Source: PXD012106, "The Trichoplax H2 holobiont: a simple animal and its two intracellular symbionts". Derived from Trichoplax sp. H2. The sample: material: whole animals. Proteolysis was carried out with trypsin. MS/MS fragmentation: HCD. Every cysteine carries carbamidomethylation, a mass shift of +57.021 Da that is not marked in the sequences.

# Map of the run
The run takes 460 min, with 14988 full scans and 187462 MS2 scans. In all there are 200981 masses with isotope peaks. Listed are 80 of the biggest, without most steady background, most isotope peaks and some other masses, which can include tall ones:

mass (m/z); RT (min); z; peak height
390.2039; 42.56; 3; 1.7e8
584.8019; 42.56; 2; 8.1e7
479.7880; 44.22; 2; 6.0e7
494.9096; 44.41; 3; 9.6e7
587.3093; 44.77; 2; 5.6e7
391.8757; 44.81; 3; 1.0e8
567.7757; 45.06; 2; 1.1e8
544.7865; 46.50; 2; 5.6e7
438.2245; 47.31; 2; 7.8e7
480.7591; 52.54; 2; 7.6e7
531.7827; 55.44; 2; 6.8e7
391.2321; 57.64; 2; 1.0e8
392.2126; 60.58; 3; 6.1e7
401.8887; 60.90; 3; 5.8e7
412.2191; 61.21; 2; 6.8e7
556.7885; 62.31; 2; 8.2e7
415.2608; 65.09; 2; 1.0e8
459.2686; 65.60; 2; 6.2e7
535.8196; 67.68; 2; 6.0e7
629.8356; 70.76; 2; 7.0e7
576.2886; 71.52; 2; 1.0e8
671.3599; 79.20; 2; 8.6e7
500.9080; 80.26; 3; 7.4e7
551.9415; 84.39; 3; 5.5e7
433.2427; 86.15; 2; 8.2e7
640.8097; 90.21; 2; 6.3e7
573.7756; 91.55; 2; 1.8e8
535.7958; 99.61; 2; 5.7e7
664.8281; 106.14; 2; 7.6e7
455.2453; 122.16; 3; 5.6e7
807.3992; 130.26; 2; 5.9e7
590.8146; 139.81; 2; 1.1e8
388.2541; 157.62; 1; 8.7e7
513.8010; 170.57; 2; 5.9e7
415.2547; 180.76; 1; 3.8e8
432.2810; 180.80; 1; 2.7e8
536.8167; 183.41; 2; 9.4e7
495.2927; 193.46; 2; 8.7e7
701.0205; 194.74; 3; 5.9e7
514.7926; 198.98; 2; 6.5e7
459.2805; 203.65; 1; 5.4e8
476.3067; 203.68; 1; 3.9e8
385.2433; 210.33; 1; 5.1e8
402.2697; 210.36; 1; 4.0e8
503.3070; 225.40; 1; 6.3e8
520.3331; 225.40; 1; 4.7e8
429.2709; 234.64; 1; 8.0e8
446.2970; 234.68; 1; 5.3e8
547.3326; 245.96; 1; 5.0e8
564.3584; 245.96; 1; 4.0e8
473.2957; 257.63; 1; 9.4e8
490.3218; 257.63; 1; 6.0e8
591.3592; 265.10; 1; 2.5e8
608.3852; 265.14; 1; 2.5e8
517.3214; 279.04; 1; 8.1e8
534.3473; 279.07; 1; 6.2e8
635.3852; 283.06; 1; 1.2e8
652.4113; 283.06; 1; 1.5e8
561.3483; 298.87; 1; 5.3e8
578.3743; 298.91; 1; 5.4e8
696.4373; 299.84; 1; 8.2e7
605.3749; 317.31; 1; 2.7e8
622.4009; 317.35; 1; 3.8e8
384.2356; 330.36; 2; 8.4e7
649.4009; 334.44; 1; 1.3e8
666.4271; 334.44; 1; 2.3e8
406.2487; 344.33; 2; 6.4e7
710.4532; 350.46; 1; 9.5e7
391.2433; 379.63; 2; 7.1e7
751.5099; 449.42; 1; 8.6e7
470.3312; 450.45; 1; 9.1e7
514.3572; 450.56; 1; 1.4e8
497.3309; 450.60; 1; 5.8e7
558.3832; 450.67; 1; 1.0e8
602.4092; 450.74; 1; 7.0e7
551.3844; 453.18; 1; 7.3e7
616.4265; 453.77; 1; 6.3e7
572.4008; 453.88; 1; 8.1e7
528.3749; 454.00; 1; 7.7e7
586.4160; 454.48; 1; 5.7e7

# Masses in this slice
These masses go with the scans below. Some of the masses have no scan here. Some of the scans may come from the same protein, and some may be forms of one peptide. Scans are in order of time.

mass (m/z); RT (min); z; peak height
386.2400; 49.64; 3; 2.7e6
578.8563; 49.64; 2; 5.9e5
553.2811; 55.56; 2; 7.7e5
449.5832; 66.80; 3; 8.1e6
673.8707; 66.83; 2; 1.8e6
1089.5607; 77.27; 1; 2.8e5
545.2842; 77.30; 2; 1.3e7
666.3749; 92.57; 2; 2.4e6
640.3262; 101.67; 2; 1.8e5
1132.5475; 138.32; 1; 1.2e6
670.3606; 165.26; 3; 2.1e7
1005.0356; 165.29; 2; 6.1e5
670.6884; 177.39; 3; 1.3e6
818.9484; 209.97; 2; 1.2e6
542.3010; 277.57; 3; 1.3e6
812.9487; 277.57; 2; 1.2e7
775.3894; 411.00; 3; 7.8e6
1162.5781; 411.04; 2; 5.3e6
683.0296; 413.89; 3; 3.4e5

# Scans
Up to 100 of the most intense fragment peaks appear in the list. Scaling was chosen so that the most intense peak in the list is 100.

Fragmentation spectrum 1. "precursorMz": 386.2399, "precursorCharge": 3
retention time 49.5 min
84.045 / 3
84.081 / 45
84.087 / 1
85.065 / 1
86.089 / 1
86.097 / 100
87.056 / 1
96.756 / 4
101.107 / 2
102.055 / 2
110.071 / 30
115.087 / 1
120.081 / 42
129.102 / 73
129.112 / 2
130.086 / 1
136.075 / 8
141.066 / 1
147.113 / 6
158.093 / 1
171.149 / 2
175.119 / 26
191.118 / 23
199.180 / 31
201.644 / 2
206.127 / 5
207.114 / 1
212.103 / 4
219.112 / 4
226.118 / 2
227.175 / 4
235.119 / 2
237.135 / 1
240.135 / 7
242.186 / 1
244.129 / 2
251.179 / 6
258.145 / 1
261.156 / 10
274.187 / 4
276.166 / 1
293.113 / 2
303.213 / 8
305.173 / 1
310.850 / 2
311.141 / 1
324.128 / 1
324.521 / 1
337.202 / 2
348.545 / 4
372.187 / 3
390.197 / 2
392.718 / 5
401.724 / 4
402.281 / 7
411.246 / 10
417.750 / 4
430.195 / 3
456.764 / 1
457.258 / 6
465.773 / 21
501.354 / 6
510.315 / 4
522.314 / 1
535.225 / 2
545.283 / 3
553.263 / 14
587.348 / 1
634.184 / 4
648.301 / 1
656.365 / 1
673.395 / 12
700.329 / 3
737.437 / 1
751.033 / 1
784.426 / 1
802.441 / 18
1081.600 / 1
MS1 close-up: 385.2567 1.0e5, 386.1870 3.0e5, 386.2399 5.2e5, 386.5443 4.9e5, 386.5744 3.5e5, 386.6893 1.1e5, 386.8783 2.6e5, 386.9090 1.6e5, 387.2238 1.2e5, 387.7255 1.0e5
Fragment ions:
- y1 +R, 175.12
- y2 +K, 303.21
- y3 +V, 402.28
- y3++, 201.64
- y4 +V, 501.35
- y4++, 251.18
- y6 +GD, 673.40
- y6++, 337.20
- y7 +E, 802.44
- y7++, 401.72
- y8++ +K, 465.77
- y8+++, 310.85
- y9++ +I, 522.31
- y9+++, 348.55
- b2 +LI, 227.18
- b6, 656.37
- y1-NH3, 158.09
- y7-H2O, 784.43
- y7-H2O++, 392.72
- y8-H2O++, 456.76
- y8-NH3++, 457.26
- a2, 199.18
- internal-KE-H2O, 240.14
- internal-IK, 242.19
- internal-KE, 258.15
- internal-KEGD, 430.20
- imm(E-H2O), 84.05
- imm(K-NH3), 84.08
- imm(L/I), 86.10
- imm(K), 101.11
- imm(E), 102.06
- imm(R), 129.11
Candidate peptides:
1) LIKEGDVVKR (near certain, 99%)
Protein: ATP synthase subunit alpha (TRIADDRAFT_63713, B3RR48, Trichoplax adhaerens)
Probable second peptide in the scan: ADHPNIVHVR (3+), giving y2 274.19, b3 324.13, y3 411.25, y4 510.32, b5 535.23, y6 737.44

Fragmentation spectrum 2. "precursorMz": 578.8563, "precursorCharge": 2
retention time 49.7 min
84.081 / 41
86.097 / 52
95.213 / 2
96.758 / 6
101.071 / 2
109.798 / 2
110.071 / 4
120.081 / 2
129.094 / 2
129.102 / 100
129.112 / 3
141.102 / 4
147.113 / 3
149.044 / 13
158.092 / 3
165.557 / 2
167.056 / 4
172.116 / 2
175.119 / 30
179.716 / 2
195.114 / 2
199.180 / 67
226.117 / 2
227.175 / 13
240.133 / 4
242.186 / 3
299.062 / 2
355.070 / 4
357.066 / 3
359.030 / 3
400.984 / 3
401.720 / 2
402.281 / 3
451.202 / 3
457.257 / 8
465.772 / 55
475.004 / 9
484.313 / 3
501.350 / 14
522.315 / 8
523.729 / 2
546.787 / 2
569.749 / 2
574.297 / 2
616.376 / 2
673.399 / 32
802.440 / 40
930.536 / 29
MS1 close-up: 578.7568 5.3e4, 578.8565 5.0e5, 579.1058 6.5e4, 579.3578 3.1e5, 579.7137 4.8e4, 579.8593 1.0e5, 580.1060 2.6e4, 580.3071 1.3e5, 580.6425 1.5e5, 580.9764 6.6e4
The same neutral mass as scan 1, in a different charge state and at about the same time. Shared peaks include scan 1's y1, y3, y4, y6, y7, y7++, y8++ and y9++.
Fragment ions:
- y1 +R, 175.12
- y3 +VK, 402.28
- y4 +V, 501.35
- y5 +D, 616.38
- y6 +G, 673.40
- y7 +E, 802.44
- y7++, 401.72
- y8 +K, 930.54
- y8++, 465.77
- y9++ +I, 522.32
- b2 +LI, 227.18
- b4 +KE, 484.31
- y1-NH3, 158.09
- y8-NH3++, 457.26
- a2, 199.18
- internal-IK, 242.19
- imm(K-NH3), 84.08
- imm(L/I), 86.10
- imm(R), 129.11
Candidate peptides:
1) LIKEGDVVKR (near certain, 99%)
Protein: ATP synthase subunit alpha (TRIADDRAFT_63713, B3RR48, Trichoplax adhaerens)

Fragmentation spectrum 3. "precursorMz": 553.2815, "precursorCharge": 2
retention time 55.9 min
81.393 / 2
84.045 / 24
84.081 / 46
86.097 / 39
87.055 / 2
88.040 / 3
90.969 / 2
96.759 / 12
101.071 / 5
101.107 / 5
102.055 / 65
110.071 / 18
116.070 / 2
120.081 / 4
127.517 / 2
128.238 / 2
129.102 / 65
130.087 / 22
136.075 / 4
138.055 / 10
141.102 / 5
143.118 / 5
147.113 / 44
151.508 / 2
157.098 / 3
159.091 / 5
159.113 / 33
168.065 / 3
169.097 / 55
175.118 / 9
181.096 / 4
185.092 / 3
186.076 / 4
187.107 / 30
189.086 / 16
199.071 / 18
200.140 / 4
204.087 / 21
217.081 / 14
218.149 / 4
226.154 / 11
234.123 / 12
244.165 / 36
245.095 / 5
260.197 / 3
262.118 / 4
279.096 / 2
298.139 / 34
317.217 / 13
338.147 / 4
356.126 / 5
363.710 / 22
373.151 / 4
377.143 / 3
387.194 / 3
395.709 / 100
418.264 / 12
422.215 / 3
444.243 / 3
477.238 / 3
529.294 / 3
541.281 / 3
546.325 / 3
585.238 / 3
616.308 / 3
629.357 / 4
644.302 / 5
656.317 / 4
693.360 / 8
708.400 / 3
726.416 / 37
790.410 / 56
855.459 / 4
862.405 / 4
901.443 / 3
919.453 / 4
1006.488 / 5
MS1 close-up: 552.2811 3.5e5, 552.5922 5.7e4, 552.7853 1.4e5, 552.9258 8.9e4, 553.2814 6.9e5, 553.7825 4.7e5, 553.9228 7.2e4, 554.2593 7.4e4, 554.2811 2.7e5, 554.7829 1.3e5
Fragment ions:
- y1 +K, 147.11
- y2 +I, 260.20
- y3 +G, 317.22
- y4 +T, 418.26
- y5 +Q, 546.33
- y6 +M[Oxidation], 693.36
- y7 +P, 790.41
- y7++, 395.71
- y8 +E, 919.45
- y9 +S, 1006.49
- b2 +VS, 187.11
- y1-H2O, 129.10
- y1-NH3, 130.09
- y5-NH3, 529.29
- y6-CH4SO, 629.36
- y7-CH4SO, 726.42
- y7-CH4SO++, 363.71
- y7-NH3++, 387.19
- y8-CH4SO, 855.46
- y8-H2O, 901.44
- b2-H2O, 169.10
- b3-H2O, 298.14
- a2, 159.11
- internal-SE-CO, 189.09
- internal-SE-H2O, 199.07
- internal-SE, 217.08
- internal-PM[Oxidation], 245.10
- internal-PM[Oxidation]Q, 373.15
- internal-PM[Oxidation]QTGI, 644.30
- imm(E-H2O), 84.05
- imm(K-NH3), 84.08
- imm(L/I), 86.10
- imm(Q), 101.07
- imm(K), 101.11
- imm(E), 102.06
Candidate peptides:
1) VSEPM[Oxidation]QTGIK (near certain, 99%)
Protein: ATP synthase subunit alpha (TRIADDRAFT_63713, B3RR48, Trichoplax adhaerens)

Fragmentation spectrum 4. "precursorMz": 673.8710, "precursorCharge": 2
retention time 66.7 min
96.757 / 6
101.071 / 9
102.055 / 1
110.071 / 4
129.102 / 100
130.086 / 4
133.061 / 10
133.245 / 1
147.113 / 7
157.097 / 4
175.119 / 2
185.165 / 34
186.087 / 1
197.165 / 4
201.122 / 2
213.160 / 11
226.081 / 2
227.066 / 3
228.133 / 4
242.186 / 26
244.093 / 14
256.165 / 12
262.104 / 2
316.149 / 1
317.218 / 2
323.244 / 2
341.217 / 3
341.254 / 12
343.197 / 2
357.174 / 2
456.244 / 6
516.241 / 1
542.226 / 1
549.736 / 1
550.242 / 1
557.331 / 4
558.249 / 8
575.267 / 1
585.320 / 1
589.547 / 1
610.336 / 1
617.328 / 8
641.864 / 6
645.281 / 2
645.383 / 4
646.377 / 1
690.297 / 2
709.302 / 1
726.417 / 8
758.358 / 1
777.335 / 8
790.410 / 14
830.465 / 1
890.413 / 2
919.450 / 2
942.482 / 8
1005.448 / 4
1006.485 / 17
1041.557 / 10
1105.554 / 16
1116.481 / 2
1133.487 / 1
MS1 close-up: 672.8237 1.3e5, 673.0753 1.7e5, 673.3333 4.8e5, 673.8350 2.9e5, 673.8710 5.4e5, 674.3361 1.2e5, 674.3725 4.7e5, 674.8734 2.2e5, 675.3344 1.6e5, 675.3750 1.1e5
Against scan 3, the neutral mass is about 241.18 Da heavier. The peaks in common include that scan's y1, y3, y7, y8 and y9.
Fragment ions:
- y1 +K, 147.11
- y3 +GI, 317.22
- y7, 790.41
- y8 +E, 919.45
- y9 +S, 1006.49
- y10 +V, 1105.55
- y11++ +K, 617.33
- b2 +IK, 242.19
- b3 +V, 341.25
- b5 +SE, 557.33
- y1-H2O, 129.10
- y1-NH3, 130.09
- y7-CH4SO, 726.42
- y9-CH4SO, 942.48
- y10-CH4SO, 1041.56
- b3-H2O, 323.24
- internal-VSE, 316.15
- imm(Q), 101.07
- imm(E), 102.06
Candidate peptides:
1) IKVSEPM[Oxidation]QTGIK (near certain, 99%)
Protein: ATP synthase subunit alpha (TRIADDRAFT_63713, B3RR48, Trichoplax adhaerens)

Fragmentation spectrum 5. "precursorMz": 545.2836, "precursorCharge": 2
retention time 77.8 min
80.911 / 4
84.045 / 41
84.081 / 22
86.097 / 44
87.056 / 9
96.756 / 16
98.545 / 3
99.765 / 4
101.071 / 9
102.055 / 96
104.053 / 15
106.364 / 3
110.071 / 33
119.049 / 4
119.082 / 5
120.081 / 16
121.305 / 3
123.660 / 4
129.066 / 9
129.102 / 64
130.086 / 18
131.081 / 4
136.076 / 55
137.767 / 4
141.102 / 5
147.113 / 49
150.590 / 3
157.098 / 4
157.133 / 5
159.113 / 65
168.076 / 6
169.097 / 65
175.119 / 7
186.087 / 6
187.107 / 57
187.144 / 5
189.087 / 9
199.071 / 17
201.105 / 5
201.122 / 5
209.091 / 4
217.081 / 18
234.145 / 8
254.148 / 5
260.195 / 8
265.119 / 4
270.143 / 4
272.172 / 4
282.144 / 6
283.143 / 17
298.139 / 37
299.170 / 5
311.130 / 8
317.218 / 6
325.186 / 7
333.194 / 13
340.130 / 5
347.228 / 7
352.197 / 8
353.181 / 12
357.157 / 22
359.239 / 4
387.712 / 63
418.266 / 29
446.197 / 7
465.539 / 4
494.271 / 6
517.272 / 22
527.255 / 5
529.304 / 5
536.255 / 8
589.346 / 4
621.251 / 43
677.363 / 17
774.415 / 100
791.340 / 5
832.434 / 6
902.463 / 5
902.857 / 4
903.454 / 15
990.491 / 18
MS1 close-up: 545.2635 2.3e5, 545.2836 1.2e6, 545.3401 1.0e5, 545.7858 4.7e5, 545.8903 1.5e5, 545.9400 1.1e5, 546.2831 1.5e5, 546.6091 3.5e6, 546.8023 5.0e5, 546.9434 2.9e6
Compared with scan 3, the neutral mass is about 16.00 Da lighter. Shared peaks include that scan's b2, y1, y2, y3 and y4. Moved by the same mass, divided by the ion's charge: scan 3's y6 to 677.36, y7 to 774.42, y7++ to 387.71, y8 to 903.45, y9 to 990.49.
Fragment ions:
- y1 +K, 147.11
- y2 +I, 260.20
- y3 +G, 317.22
- y4 +T, 418.27
- y6 +MQ, 677.36
- y7 +P, 774.42
- y7++, 387.71
- y8 +E, 903.45
- y9 +S, 990.49
- b2 +VS, 187.11
- y1-H2O, 129.10
- y1-NH3, 130.09
- b2-H2O, 169.10
- b3-H2O, 298.14
- a2, 159.11
- internal-SE-CO, 189.09
- internal-SE-H2O, 199.07
- internal-SE, 217.08
- internal-PMQ, 357.16
- imm(E-H2O), 84.05
- imm(K-NH3), 84.08
- imm(L/I), 86.10
- imm(Q), 101.07
- imm(E), 102.06
- imm(M), 104.05
Candidate peptides:
1) VSEPMQTGIK (near certain, 99%)
Protein: ATP synthase subunit alpha (TRIADDRAFT_63713, B3RR48, Trichoplax adhaerens)

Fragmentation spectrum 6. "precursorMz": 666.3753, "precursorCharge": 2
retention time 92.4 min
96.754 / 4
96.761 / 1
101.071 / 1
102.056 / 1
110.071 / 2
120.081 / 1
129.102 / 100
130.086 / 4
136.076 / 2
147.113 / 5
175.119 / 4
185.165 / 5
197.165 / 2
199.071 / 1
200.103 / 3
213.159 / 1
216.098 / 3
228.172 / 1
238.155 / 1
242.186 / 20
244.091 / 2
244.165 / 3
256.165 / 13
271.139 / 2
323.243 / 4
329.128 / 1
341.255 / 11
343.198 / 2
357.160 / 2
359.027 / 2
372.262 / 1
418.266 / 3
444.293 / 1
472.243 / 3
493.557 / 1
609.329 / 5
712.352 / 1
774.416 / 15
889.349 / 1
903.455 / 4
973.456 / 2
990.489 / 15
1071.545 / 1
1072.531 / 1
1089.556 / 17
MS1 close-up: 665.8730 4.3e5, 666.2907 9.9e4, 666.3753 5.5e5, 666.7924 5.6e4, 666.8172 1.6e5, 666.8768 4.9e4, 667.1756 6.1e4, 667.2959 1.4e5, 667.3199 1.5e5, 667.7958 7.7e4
Fragment ions:
- y1 +K, 147.11
- y4 +TGI, 418.27
- y7 +PMQ, 774.42
- y8 +E, 903.46
- y9 +S, 990.49
- y10 +V, 1089.56
- y11++ +K, 609.33
- b2 +IK, 242.19
- b3 +V, 341.26
- b10, 1071.55
- y1-H2O, 129.10
- y1-NH3, 130.09
- y9-NH3, 973.46
- y10-NH3, 1072.53
- b3-H2O, 323.24
- internal-PMQ, 357.16
- imm(Q), 101.07
- imm(E), 102.06
Candidate peptides:
1) IKVSEPMQTGIK with an M+1 precursor (near certain, 99%)
Protein: ATP synthase subunit alpha (TRIADDRAFT_63713, B3RR48, Trichoplax adhaerens)

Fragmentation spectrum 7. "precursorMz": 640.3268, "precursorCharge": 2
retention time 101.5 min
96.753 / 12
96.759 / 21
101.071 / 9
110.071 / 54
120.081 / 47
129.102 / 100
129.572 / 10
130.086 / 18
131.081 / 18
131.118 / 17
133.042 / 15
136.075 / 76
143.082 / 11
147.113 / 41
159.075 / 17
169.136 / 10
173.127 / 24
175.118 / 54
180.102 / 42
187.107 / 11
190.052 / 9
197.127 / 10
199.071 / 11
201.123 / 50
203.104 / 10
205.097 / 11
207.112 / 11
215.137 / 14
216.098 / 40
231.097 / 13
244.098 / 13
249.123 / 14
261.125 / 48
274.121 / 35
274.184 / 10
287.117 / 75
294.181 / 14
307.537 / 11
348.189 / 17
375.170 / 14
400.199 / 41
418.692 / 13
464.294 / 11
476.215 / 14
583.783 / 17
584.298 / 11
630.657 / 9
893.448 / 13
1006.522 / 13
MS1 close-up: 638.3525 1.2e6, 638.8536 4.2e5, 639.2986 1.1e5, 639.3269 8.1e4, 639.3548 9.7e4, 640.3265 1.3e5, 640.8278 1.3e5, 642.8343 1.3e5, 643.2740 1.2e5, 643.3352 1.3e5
Fragment ions: none
Candidate peptides: no confident match

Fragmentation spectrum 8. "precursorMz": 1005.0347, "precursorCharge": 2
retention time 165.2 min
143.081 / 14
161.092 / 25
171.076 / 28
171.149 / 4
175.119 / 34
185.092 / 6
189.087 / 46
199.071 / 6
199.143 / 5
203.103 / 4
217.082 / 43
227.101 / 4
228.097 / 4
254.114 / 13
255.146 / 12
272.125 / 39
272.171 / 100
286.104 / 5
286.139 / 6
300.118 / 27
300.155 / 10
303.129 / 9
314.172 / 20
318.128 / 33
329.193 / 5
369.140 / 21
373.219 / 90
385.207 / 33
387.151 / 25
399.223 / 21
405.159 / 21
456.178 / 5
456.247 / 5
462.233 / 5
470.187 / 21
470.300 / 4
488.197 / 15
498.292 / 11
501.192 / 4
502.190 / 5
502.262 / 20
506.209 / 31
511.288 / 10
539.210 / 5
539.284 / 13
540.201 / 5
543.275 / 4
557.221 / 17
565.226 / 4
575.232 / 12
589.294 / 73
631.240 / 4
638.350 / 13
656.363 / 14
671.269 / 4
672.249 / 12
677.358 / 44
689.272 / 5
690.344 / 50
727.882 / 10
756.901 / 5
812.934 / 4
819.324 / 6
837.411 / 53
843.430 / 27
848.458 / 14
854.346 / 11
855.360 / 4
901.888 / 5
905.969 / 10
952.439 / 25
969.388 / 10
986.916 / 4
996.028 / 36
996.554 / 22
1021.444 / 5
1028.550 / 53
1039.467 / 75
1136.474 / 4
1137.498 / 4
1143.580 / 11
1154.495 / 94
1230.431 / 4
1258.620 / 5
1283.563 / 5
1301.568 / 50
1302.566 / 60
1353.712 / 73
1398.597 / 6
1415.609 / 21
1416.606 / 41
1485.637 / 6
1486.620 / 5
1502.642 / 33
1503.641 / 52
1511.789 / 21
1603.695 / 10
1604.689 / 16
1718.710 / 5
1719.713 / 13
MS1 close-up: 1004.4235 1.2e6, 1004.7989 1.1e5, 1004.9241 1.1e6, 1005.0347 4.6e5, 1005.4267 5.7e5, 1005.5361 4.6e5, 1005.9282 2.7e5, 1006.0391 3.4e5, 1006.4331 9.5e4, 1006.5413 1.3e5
Fragment ions:
- y1 +R, 175.12
- y4 +ASE, 462.23
- y8, 843.43
- y10 +GK, 1028.55
- y11 +D, 1143.58
- y13 +PI, 1353.71
- y13++, 677.36
- y14++ +T, 727.88
- y15 +G, 1511.79
- y16++ +L, 812.93
- y17++ +A, 848.46
- y18++ +D, 905.97
- b2 +VV, 199.14
- b3 +D, 314.17
- b4 +A, 385.21
- b5 +L, 498.29
- b7 +GT, 656.36
- b7-H2O, 638.35
- a2, 171.15
- a5, 470.30
- precursor-H2O++, 996.03
- internal-VDA, 286.14
- internal-DAL, 300.16
- internal-VDAL, 399.22
- internal-PIDGK, 511.29
Candidate peptides:
1) VVDALGTPIDGKGPINASER (near certain, 99%)
Protein: ATP synthase subunit alpha (TRIADDRAFT_63713, B3RR48, Trichoplax adhaerens)
Probable second peptide in the scan: STTDTSNFDSDFTSETPR (2+), giving b2 189.09, y2 272.17, y3 373.22, b4 405.16, y4 502.26, b5 506.21, y5 589.29, y6 690.34, y7 837.41, y8 952.44, y9 1039.47, y10 1154.50, y11 1301.57, y12 1415.61, y13 1502.64, y14 1603.70, y15 1718.71

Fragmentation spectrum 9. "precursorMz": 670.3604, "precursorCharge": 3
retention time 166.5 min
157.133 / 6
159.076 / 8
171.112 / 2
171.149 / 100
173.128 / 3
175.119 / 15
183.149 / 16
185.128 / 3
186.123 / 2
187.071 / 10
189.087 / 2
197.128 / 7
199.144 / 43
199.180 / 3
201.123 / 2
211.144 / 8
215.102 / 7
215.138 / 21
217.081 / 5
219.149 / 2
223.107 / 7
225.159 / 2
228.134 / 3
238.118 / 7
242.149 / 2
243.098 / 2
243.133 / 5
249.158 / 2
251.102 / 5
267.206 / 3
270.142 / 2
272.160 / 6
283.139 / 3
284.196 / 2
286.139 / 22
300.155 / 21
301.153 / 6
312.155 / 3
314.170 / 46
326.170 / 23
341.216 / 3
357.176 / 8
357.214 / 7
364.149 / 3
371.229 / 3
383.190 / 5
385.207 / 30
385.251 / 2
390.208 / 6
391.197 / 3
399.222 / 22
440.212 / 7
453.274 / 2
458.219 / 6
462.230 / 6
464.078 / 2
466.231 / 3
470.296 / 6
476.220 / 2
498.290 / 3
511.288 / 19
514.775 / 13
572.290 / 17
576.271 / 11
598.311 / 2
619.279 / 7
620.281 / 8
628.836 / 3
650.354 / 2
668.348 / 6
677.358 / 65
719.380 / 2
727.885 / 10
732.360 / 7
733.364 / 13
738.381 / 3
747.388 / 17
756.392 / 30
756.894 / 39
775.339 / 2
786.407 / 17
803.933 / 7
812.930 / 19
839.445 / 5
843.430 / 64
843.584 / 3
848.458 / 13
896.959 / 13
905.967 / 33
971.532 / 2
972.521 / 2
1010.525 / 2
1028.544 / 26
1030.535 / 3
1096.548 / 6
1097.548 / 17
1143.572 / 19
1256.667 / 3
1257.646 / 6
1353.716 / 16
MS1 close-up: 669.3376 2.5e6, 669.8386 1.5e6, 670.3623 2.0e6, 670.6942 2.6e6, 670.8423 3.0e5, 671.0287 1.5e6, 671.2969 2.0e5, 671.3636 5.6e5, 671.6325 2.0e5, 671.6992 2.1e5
Same neutral mass as scan 8, at another charge. The peaks in common include that scan's y10, y11, y13, y13++, y14++, y16++, y17++ and y18++.
Fragment ions:
- y1 +R, 175.12
- y3 +SE, 391.20
- y4 +A, 462.23
- y5 +N, 576.27
- y7 +PI, 786.41
- y8 +G, 843.43
- y9 +K, 971.53
- y10 +G, 1028.54
- y10++, 514.78
- y11 +D, 1143.57
- y11++, 572.29
- y12 +I, 1256.67
- y12++, 628.84
- y13 +P, 1353.72
- y13++, 677.36
- y14++ +T, 727.89
- y15++ +G, 756.39
- y16++ +L, 812.93
- y17++ +A, 848.46
- y18++ +D, 905.97
- b2 +VV, 199.14
- b3 +D, 314.17
- b4 +A, 385.21
- b5 +L, 498.29
- y4-NH3++, 223.11
- y10-H2O, 1010.53
- y13-H2O++, 668.35
- y15-H2O++, 747.39
- y16-H2O++, 803.93
- y17-H2O++, 839.45
- y18-H2O++, 896.96
- a2, 171.15
- a4, 357.21
- a5, 470.30
- internal-AL-CO, 157.13
- internal-GT, 159.08
- internal-LG, 171.11
- internal-PI-CO, 183.15
- internal-AL, 185.13
- internal-GK, 186.12
- internal-DA, 187.07
- internal-SE-CO, 189.09
- internal-PI, 211.14
- internal-VD, 215.10
- internal-SE, 217.08
- internal-IN, 228.13
- internal-ALG, 242.15
- internal-LGT, 272.16
- internal-VDA, 286.14
- internal-DAL, 300.16
- internal-PID, 326.17
- internal-DALG, 357.18
- internal-PIDG, 383.19
- internal-VDAL, 399.22
- internal-PIDGK, 511.29
- y15++ 13C, 756.89
Candidate peptides:
1) VVDALGTPIDGKGPINASER (near certain, 99%)
Protein: ATP synthase subunit alpha (TRIADDRAFT_63713, B3RR48, Trichoplax adhaerens)

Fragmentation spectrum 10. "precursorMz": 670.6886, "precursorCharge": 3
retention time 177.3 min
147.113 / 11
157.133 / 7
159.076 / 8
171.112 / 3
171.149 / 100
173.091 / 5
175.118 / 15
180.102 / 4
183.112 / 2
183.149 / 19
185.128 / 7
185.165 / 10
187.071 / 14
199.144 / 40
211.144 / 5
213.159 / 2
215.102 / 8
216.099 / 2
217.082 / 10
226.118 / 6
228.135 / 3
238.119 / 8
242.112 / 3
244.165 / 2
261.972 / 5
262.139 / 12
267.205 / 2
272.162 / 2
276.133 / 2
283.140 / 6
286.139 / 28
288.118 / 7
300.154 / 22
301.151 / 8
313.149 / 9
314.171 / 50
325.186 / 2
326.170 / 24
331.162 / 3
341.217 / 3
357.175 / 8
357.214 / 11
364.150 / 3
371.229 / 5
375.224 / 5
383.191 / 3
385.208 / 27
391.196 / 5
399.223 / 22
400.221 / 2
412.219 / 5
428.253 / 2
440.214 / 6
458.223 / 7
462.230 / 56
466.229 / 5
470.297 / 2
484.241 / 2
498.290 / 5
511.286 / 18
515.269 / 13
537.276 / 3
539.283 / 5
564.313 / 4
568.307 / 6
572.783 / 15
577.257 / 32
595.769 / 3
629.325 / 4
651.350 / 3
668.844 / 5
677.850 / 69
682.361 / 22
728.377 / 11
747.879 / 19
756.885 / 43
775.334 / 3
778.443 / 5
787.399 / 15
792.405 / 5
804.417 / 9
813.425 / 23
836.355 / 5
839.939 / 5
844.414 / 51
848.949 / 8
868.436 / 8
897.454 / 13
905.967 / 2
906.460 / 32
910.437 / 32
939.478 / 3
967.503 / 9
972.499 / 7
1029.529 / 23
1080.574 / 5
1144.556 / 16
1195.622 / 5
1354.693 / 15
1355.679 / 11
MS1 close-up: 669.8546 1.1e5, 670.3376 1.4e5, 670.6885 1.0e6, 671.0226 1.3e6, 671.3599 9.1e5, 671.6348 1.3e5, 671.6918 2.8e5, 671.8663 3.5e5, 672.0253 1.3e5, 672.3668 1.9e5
Compared with scan 9, this peptide measures about 0.98 Da heavier. The peaks in common include that scan's b2, b3, b4, b5, y1, y3 and y4. Shifted by that mass, divided by the ion's charge: scan 9's y5 to 577.26, y7 to 787.40, y8 to 844.41, y10 to 1029.53, y10++ to 515.27.
Fragment ions:
- y1 +R, 175.12
- y3 +SE, 391.20
- y4 +A, 462.23
- y5 +N[Deamidated], 577.26
- y7 +PI, 787.40
- y8 +G, 844.41
- y10 +GK, 1029.53
- y10++, 515.27
- y11 +D, 1144.56
- y11++, 572.78
- y12++ +I, 629.33
- y13 +P, 1354.69
- y13++, 677.85
- y14++ +T, 728.38
- y15++ +G, 756.89
- y16++ +L, 813.43
- y17++ +A, 848.95
- y18++ +D, 906.46
- b2 +VV, 199.14
- b3 +D, 314.17
- b4 +A, 385.21
- b5 +L, 498.29
- y13-H2O++, 668.84
- y15-H2O++, 747.88
- y16-H2O++, 804.42
- y17-H2O++, 839.94
- y18-H2O++, 897.45
- a2, 171.15
- a4, 357.21
- a5, 470.30
- internal-AL-CO, 157.13
- internal-GT, 159.08
- internal-LG, 171.11
- internal-PI-CO, 183.15
- internal-AL, 185.13
- internal-DA, 187.07
- internal-PI, 211.14
- internal-VD, 215.10
- internal-SE, 217.08
- internal-LGT, 272.16
- internal-VDA, 286.14
- internal-ASE, 288.12
- internal-DAL, 300.15
- internal-DGK, 301.15
- internal-PID, 326.17
- internal-DALG, 357.18
- internal-PIDG, 383.19
- internal-VDAL, 399.22
- internal-PIN[Deamidated]AS, 484.24
- internal-PIDGK, 511.29
- internal-PIDGKG, 568.31
Candidate peptides:
1) VVDALGTPIDGKGPIN[Deamidated]ASER (near certain, 99%)
Protein: ATP synthase subunit alpha (TRIADDRAFT_63713, B3RR48, Trichoplax adhaerens)

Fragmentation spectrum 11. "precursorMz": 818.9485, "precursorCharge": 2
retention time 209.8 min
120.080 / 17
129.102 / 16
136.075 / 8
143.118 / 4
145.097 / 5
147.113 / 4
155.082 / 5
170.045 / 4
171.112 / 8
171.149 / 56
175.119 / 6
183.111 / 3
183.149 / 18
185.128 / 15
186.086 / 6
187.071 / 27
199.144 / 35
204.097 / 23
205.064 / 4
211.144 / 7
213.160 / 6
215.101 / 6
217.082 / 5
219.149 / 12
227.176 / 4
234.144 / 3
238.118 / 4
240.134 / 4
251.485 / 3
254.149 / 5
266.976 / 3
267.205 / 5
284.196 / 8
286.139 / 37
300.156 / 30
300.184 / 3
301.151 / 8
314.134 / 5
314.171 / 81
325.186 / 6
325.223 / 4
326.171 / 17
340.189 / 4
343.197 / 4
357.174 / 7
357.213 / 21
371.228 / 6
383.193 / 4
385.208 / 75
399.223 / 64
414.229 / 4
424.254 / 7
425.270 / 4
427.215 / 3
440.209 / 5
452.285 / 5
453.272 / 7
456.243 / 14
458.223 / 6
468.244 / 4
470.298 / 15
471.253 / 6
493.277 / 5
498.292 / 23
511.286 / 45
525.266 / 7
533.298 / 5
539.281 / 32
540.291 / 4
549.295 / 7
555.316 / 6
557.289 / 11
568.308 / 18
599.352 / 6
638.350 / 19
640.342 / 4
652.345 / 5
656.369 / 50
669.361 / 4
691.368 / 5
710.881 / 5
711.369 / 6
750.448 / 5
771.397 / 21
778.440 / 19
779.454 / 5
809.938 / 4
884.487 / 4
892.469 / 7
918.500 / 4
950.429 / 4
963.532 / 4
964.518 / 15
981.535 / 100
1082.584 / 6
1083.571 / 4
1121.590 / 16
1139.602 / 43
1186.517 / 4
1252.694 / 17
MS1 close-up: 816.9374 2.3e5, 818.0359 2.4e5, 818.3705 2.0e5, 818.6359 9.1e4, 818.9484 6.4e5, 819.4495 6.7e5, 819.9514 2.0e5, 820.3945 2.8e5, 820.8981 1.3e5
Relative to scan 8, this peptide measures about 372.17 Da lighter. Shared peaks include that scan's b2, b3, b4, b5 and b7. Moved by the same mass: that scan's y8 to 471.25 (y5 here), y11 to 771.40 (y8 here), y15 to 1139.60 (y12 here).
Fragment ions:
- y2 +NA, 204.10
- y4 +PI, 414.23
- y5 +G, 471.25
- y6 +K, 599.35
- y8 +DG, 771.40
- y9 +I, 884.49
- y11 +TP, 1082.58
- y12 +G, 1139.60
- y13 +L, 1252.69
- b2 +VV, 199.14
- b3 +D, 314.17
- b4 +A, 385.21
- b5 +L, 498.29
- b6 +G, 555.32
- b7 +T, 656.37
- b10 +PID, 981.54
- y2-H2O, 186.09
- y2-NH3, 187.07
- y3-NH3, 300.16
- y10-NH3, 964.52
- y12-H2O, 1121.59
- y15-H2O++, 710.88
- y15-NH3++, 711.37
- b7-H2O, 638.35
- b10-H2O, 963.53
- b14-NH3++, 652.35
- a2, 171.15
- a4, 357.21
- a5, 470.30
- precursor-H2O++, 809.94
- internal-LG-CO, 143.12
- internal-GP, 155.08
- internal-LG, 171.11
- internal-PI-CO, 183.15
- internal-AL, 185.13
- internal-PI, 211.14
- internal-VD, 215.10
- internal-VDA, 286.14
- internal-DGK, 301.15
- internal-PIN, 325.19
- internal-PID, 326.17
- internal-ALGT, 343.20
- internal-DALG, 357.17
- internal-PIDG, 383.19
- internal-VDAL, 399.22
- internal-PIDGK, 511.29
- internal-PIDGKG, 568.31
Candidate peptides:
1) VVDALGTPIDGKGPINA (near certain, 99%)
Protein: ATP synthase subunit alpha (TRIADDRAFT_63713, B3RR48, Trichoplax adhaerens)

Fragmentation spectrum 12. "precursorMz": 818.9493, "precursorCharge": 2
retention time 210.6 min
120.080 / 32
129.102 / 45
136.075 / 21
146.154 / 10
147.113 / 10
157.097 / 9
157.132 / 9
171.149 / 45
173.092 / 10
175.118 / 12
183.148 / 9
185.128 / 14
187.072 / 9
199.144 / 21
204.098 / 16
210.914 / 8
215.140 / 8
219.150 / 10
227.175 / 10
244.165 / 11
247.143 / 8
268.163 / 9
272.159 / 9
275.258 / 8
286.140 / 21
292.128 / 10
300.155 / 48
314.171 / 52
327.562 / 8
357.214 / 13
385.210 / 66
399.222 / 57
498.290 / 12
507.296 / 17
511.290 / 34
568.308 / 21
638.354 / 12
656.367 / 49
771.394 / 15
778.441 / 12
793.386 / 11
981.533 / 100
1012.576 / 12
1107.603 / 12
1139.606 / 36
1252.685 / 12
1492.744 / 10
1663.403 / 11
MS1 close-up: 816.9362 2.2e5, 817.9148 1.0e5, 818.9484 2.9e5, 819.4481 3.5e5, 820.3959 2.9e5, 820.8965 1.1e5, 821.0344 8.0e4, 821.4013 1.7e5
Same precursor as scan 11. Shared peaks include that scan's b4, b5, b7, b10, y2, y8, y12 and y13.
Fragment ions:
- y2 +NA, 204.10
- y8, 771.39
- y12, 1139.61
- y13 +L, 1252.69
- b2 +VV, 199.14
- b3 +D, 314.17
- b4 +A, 385.21
- b5 +L, 498.29
- b7 +GT, 656.37
- b10 +PID, 981.53
- y2-NH3, 187.07
- y3-NH3, 300.16
- b7-H2O, 638.35
- a2, 171.15
- a4, 357.21
- internal-AL-CO, 157.13
- internal-AL, 185.13
- internal-GPI, 268.16
- internal-LGT, 272.16
- internal-VDA, 286.14
- internal-VDAL, 399.22
- internal-PIDGK, 511.29
- internal-PIDGKG, 568.31
Candidate peptides:
1) VVDALGTPIDGKGPINA (near certain, 99%)
Protein: ATP synthase subunit alpha (TRIADDRAFT_63713, B3RR48, Trichoplax adhaerens)

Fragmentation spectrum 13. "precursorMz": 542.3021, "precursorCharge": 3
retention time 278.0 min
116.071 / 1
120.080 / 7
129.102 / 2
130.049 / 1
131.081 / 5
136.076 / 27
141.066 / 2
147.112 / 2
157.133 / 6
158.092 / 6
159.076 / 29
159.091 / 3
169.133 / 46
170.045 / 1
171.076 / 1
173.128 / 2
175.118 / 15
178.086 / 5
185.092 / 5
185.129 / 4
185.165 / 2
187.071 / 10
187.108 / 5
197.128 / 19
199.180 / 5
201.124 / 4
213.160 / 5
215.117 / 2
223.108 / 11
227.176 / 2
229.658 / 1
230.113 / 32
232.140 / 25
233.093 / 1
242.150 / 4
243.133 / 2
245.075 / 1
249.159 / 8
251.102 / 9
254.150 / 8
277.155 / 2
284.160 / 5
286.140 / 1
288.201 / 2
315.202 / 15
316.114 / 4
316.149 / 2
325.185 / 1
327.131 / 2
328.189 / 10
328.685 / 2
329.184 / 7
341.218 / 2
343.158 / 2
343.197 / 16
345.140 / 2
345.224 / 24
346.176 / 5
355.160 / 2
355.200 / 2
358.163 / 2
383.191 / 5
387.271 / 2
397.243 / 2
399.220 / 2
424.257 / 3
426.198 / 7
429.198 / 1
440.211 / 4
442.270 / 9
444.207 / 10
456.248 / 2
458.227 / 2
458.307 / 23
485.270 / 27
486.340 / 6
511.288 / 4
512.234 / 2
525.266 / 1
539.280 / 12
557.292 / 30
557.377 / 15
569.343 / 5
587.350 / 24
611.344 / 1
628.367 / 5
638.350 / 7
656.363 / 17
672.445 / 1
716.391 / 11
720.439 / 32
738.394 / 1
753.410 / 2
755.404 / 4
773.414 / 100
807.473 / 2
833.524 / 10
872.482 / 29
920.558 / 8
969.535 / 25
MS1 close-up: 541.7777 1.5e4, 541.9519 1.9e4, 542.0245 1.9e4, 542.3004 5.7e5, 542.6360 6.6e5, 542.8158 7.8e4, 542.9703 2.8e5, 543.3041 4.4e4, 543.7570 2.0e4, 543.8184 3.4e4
Fragment ions:
- y1 +R, 175.12
- y2 +G, 232.14
- y3 +L, 345.22
- y4 +L, 458.31
- y4++, 229.66
- y5 +E, 587.35
- y6 +E, 716.39
- y7 +G, 773.41
- y8 +V, 872.48
- y9 +P, 969.54
- y9++, 485.27
- b2 +TG, 159.08
- b3 +A, 230.11
- b4 +I, 343.20
- b6 +VD, 557.29
- b7 +V, 656.36
- b8 +P, 753.41
- y1-NH3, 158.09
- y2-NH3, 215.12
- y5-H2O, 569.34
- y7-H2O, 755.40
- b2-H2O, 141.07
- b4-H2O, 325.19
- b5-H2O, 424.26
- b6-H2O, 539.28
- b7-H2O, 638.35
- a2, 131.08
- a4, 315.20
- a7, 628.37
- internal-AI-CO, 157.13
- internal-VP-CO, 169.13
- internal-AI, 185.13
- internal-IV-CO, 185.17
- internal-GE, 187.07
- internal-VP, 197.13
- internal-LL-CO, 199.18
- internal-IV, 213.16
- internal-LL, 227.18
- internal-GAI, 242.15
- internal-EL, 243.13
- internal-PVG, 254.15
- internal-VGE, 286.14
- internal-GEE, 316.11
- internal-IVD, 328.19
- internal-GAIV, 341.22
- internal-PVGE, 383.19
- internal-AIVD, 399.22
- internal-GEEL, 429.20
- internal-PVGEE, 512.23
Candidate peptides:
1) TGAIVDVPVGEELLGR (near certain, 99%)
Protein: ATP synthase subunit alpha (TRIADDRAFT_63713, B3RR48, Trichoplax adhaerens)

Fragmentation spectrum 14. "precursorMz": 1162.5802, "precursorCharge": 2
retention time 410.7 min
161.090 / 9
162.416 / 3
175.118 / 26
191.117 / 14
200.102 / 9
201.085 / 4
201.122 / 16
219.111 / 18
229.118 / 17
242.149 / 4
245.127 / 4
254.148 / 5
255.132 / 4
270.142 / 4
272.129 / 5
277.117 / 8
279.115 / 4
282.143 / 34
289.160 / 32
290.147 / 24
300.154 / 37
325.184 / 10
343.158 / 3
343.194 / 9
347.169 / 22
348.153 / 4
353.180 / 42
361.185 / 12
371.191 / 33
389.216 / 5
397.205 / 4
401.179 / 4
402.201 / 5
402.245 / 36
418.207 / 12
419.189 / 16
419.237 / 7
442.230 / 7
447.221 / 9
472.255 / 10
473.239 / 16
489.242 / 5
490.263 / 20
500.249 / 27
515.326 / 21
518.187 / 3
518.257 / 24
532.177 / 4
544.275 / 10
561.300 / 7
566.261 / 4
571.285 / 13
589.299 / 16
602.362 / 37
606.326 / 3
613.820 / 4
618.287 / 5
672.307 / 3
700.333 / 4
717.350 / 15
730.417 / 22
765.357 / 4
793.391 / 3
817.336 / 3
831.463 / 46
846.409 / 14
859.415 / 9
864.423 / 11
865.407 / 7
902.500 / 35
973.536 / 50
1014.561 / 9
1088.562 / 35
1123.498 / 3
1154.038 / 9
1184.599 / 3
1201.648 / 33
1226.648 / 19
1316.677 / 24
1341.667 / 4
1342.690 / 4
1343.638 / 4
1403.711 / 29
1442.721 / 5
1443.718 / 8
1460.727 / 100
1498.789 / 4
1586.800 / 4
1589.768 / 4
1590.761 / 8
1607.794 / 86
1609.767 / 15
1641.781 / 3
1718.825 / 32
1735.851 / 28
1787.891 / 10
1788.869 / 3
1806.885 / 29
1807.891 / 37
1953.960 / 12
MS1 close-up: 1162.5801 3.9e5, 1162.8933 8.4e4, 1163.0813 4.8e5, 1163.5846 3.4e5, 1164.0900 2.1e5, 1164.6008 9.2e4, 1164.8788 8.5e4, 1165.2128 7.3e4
Fragment ions:
- y1 +R, 175.12
- y2 +N, 289.16
- y3 +L, 402.25
- y4 +L, 515.33
- y5 +S, 602.36
- y6 +Q, 730.42
- y7 +T, 831.46
- y8 +A, 902.50
- y9 +A, 973.54
- y10 +D, 1088.56
- y11 +L, 1201.65
- y12 +D, 1316.68
- y13 +S, 1403.71
- y14 +G, 1460.73
- y15 +F, 1607.79
- y16 +Q, 1735.85
- y17 +A, 1806.89
- y18 +F, 1953.96
- b2 +EV, 229.12
- b3 +A, 300.15
- b4 +A, 371.19
- b5 +F, 518.26
- b6 +A, 589.30
- b7 +Q, 717.35
- b8 +F, 864.42
- b11 +GSD, 1123.50
- y14-H2O, 1442.72
- y15-NH3, 1590.76
- y16-NH3, 1718.83
- y17-H2O, 1788.87
- b3-H2O, 282.14
- b4-H2O, 353.18
- b5-H2O, 500.25
- b6-H2O, 571.29
- b7-NH3, 700.33
- b8-H2O, 846.41
- a2, 201.12
- a4, 343.19
- a5, 490.26
- a6, 561.30
- internal-AF-CO, 191.12
- internal-AQ, 200.10
- internal-AF, 219.11
- internal-VAA, 242.15
- internal-AAF, 290.15
- internal-FAQ, 347.17
- internal-AAFA, 361.19
- internal-VAAF, 389.22
- internal-AFAQ, 418.21
- y14-H2O 13C, 1443.72
- y17 13C, 1807.89
Candidate peptides:
1) EVAAFAQFGSDLDAATQSLLNR (near certain, 99%)
Protein: ATP synthase subunit alpha (TRIADDRAFT_63713, B3RR48, Trichoplax adhaerens)

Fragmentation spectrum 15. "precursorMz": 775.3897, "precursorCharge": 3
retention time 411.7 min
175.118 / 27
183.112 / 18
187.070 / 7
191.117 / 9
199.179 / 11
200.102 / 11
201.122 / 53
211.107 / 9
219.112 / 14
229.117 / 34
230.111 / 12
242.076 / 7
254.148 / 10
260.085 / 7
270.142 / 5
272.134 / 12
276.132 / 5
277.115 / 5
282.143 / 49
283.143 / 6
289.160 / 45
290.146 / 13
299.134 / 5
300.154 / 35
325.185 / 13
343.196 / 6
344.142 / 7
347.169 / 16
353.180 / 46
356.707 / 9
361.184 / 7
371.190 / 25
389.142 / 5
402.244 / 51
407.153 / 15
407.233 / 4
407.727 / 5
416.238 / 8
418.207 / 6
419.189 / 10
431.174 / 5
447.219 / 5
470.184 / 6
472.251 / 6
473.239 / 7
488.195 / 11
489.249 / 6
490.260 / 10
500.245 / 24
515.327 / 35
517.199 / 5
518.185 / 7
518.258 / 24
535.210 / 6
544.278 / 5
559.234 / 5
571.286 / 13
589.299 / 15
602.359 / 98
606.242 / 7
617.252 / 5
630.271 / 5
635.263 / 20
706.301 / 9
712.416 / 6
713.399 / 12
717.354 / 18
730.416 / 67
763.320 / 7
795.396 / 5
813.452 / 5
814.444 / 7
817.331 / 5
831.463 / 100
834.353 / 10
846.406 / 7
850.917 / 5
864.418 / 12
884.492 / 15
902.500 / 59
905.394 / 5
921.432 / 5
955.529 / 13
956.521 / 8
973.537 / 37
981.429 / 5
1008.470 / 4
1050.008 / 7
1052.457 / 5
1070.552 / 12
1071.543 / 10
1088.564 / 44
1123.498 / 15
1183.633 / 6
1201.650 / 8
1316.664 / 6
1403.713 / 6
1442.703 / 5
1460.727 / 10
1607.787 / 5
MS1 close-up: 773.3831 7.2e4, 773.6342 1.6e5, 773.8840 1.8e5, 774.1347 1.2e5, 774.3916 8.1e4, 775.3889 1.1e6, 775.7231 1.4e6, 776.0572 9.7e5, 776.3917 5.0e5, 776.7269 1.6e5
The same neutral mass as scan 14, at another charge. Recurring here: that scan's y8, y9, y10, y11, y12, y13, y14 and y15.
Fragment ions:
- y1 +R, 175.12
- y2 +N, 289.16
- y3 +L, 402.24
- y4 +L, 515.33
- y5 +S, 602.36
- y6 +Q, 730.42
- y7 +T, 831.46
- y7++, 416.24
- y8 +A, 902.50
- y9 +A, 973.54
- y10 +D, 1088.56
- y11 +L, 1201.65
- y12 +D, 1316.66
- y13 +S, 1403.71
- y14 +G, 1460.73
- y15 +F, 1607.79
- b2 +EV, 229.12
- b3 +A, 300.15
- b4 +A, 371.19
- b5 +F, 518.26
- b6 +A, 589.30
- b7 +Q, 717.35
- b8 +F, 864.42
- b10 +GS, 1008.47
- b11 +D, 1123.50
- y2-NH3, 272.13
- y6-H2O++, 356.71
- y7-H2O, 813.45
- y7-NH3, 814.44
- y7-H2O++, 407.23
- y8-H2O, 884.49
- y9-H2O, 955.53
- y10-H2O, 1070.55
- y10-NH3, 1071.54
- y11-H2O, 1183.63
- y14-H2O, 1442.70
- y15-H2O++, 795.40
- b2-H2O, 211.11
- b3-H2O, 282.14
- b4-H2O, 353.18
- b5-H2O, 500.25
- b6-H2O, 571.29
- b8-H2O, 846.41
- a2, 201.12
- a4, 343.20
- a5, 490.26
- internal-DA, 187.07
- internal-AF-CO, 191.12
- internal-AQ, 200.10
- internal-AF, 219.11
- internal-TQ, 230.11
- internal-GSD-H2O, 242.08
- internal-GSD, 260.09
- internal-QF, 276.13
- internal-AAF, 290.15
- internal-DLD, 344.14
- internal-FAQ, 347.17
- internal-AAFA, 361.18
- internal-FGSD, 407.15
- internal-AFAQ, 418.21
- internal-SDLD, 431.17
Candidate peptides:
1) EVAAFAQFGSDLDAATQSLLNR (near certain, 99%)
Protein: ATP synthase subunit alpha (TRIADDRAFT_63713, B3RR48, Trichoplax adhaerens)

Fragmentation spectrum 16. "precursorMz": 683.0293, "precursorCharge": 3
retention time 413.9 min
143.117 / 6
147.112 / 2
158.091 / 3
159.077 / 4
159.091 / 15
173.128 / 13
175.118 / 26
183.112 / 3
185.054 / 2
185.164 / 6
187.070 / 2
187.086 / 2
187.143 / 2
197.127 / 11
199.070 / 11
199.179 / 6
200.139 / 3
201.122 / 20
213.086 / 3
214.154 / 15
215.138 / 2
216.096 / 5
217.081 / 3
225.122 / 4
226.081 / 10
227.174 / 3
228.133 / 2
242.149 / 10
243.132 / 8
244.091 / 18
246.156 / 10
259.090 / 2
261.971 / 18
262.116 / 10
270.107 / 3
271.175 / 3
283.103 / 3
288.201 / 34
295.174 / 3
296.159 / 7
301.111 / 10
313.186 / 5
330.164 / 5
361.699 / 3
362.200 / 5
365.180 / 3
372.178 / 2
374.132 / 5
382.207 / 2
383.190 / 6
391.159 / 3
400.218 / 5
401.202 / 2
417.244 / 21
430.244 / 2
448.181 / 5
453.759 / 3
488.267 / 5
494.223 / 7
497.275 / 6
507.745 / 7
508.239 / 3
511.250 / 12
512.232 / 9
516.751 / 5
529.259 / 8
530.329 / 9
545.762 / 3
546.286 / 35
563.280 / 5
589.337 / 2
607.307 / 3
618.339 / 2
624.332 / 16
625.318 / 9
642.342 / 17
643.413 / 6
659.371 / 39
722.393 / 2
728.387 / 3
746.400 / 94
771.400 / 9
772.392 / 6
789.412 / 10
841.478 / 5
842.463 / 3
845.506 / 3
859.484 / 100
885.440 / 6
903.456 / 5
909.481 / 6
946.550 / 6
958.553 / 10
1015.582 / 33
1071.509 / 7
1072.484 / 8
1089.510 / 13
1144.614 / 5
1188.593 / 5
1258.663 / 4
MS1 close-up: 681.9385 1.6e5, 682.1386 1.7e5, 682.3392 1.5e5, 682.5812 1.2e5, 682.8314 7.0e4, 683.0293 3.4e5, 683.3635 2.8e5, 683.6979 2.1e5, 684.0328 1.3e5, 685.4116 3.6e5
Fragment ions:
- y1 +R, 175.12
- y4 +IEE, 546.29
- y9++, 516.75
- y10 +R, 1188.59
- b2 +LE, 243.13
- b8, 859.48
- b9 +R, 1015.58
- y1-NH3, 158.09
- y4-NH3, 529.26
- y9-H2O++, 507.75
- y9-NH3++, 508.24
- b2-H2O, 225.12
- b3-H2O, 296.16
- b8-H2O, 841.48
- a2, 215.14
Candidate peptides:
1) LEAFVSIVRSNVDAIEER (likely, 75%)
Protein: Biogenesis of lysosome-related organelles complex 1 subunit 4 (TRIADDRAFT_55559, B3RV81, Trichoplax adhaerens), if the peptide is right

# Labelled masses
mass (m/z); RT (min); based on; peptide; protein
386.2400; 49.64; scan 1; LIKEGDVVKR; ATP synthase subunit alpha (B3RR48)
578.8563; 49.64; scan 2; LIKEGDVVKR; ATP synthase subunit alpha (B3RR48)
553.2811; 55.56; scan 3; VSEPM[Oxidation]QTGIK; ATP synthase subunit alpha (B3RR48)
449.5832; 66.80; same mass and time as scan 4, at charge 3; IKVSEPM[Oxidation]QTGIK; ATP synthase subunit alpha (B3RR48)
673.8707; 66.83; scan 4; IKVSEPM[Oxidation]QTGIK; ATP synthase subunit alpha (B3RR48)
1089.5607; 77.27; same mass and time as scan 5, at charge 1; VSEPMQTGIK; ATP synthase subunit alpha (B3RR48)
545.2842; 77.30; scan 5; VSEPMQTGIK; ATP synthase subunit alpha (B3RR48)
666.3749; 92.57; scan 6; IKVSEPMQTGIK with an M+1 precursor; ATP synthase subunit alpha (B3RR48)
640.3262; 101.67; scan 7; no label; -
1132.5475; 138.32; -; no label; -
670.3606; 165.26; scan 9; VVDALGTPIDGKGPINASER; ATP synthase subunit alpha (B3RR48)
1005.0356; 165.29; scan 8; VVDALGTPIDGKGPINASER; ATP synthase subunit alpha (B3RR48)
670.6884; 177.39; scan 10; VVDALGTPIDGKGPIN[Deamidated]ASER; ATP synthase subunit alpha (B3RR48)
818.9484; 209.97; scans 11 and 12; VVDALGTPIDGKGPINA; ATP synthase subunit alpha (B3RR48)
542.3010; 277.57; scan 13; TGAIVDVPVGEELLGR; ATP synthase subunit alpha (B3RR48)
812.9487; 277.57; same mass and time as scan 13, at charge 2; TGAIVDVPVGEELLGR; ATP synthase subunit alpha (B3RR48)
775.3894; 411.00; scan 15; EVAAFAQFGSDLDAATQSLLNR; ATP synthase subunit alpha (B3RR48)
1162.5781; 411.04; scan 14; EVAAFAQFGSDLDAATQSLLNR; ATP synthase subunit alpha (B3RR48)
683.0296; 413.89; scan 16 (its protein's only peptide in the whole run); LEAFVSIVRSNVDAIEER (uncertain); Biogenesis of lysosome-related organelles complex 1 subunit 4 (B3RV81), if the peptide is right (rests on one peptide)

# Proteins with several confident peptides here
- Scans 1, 2, 3, 4, 5, 6, 8, 9, 10, 11, 12, 13, 14 and 15: 7 peptides of ATP synthase subunit alpha (TRIADDRAFT_63713, B3RR48, Trichoplax adhaerens). These scans cover residues 25-70, 84-95 and 343-364 of its 453 residues.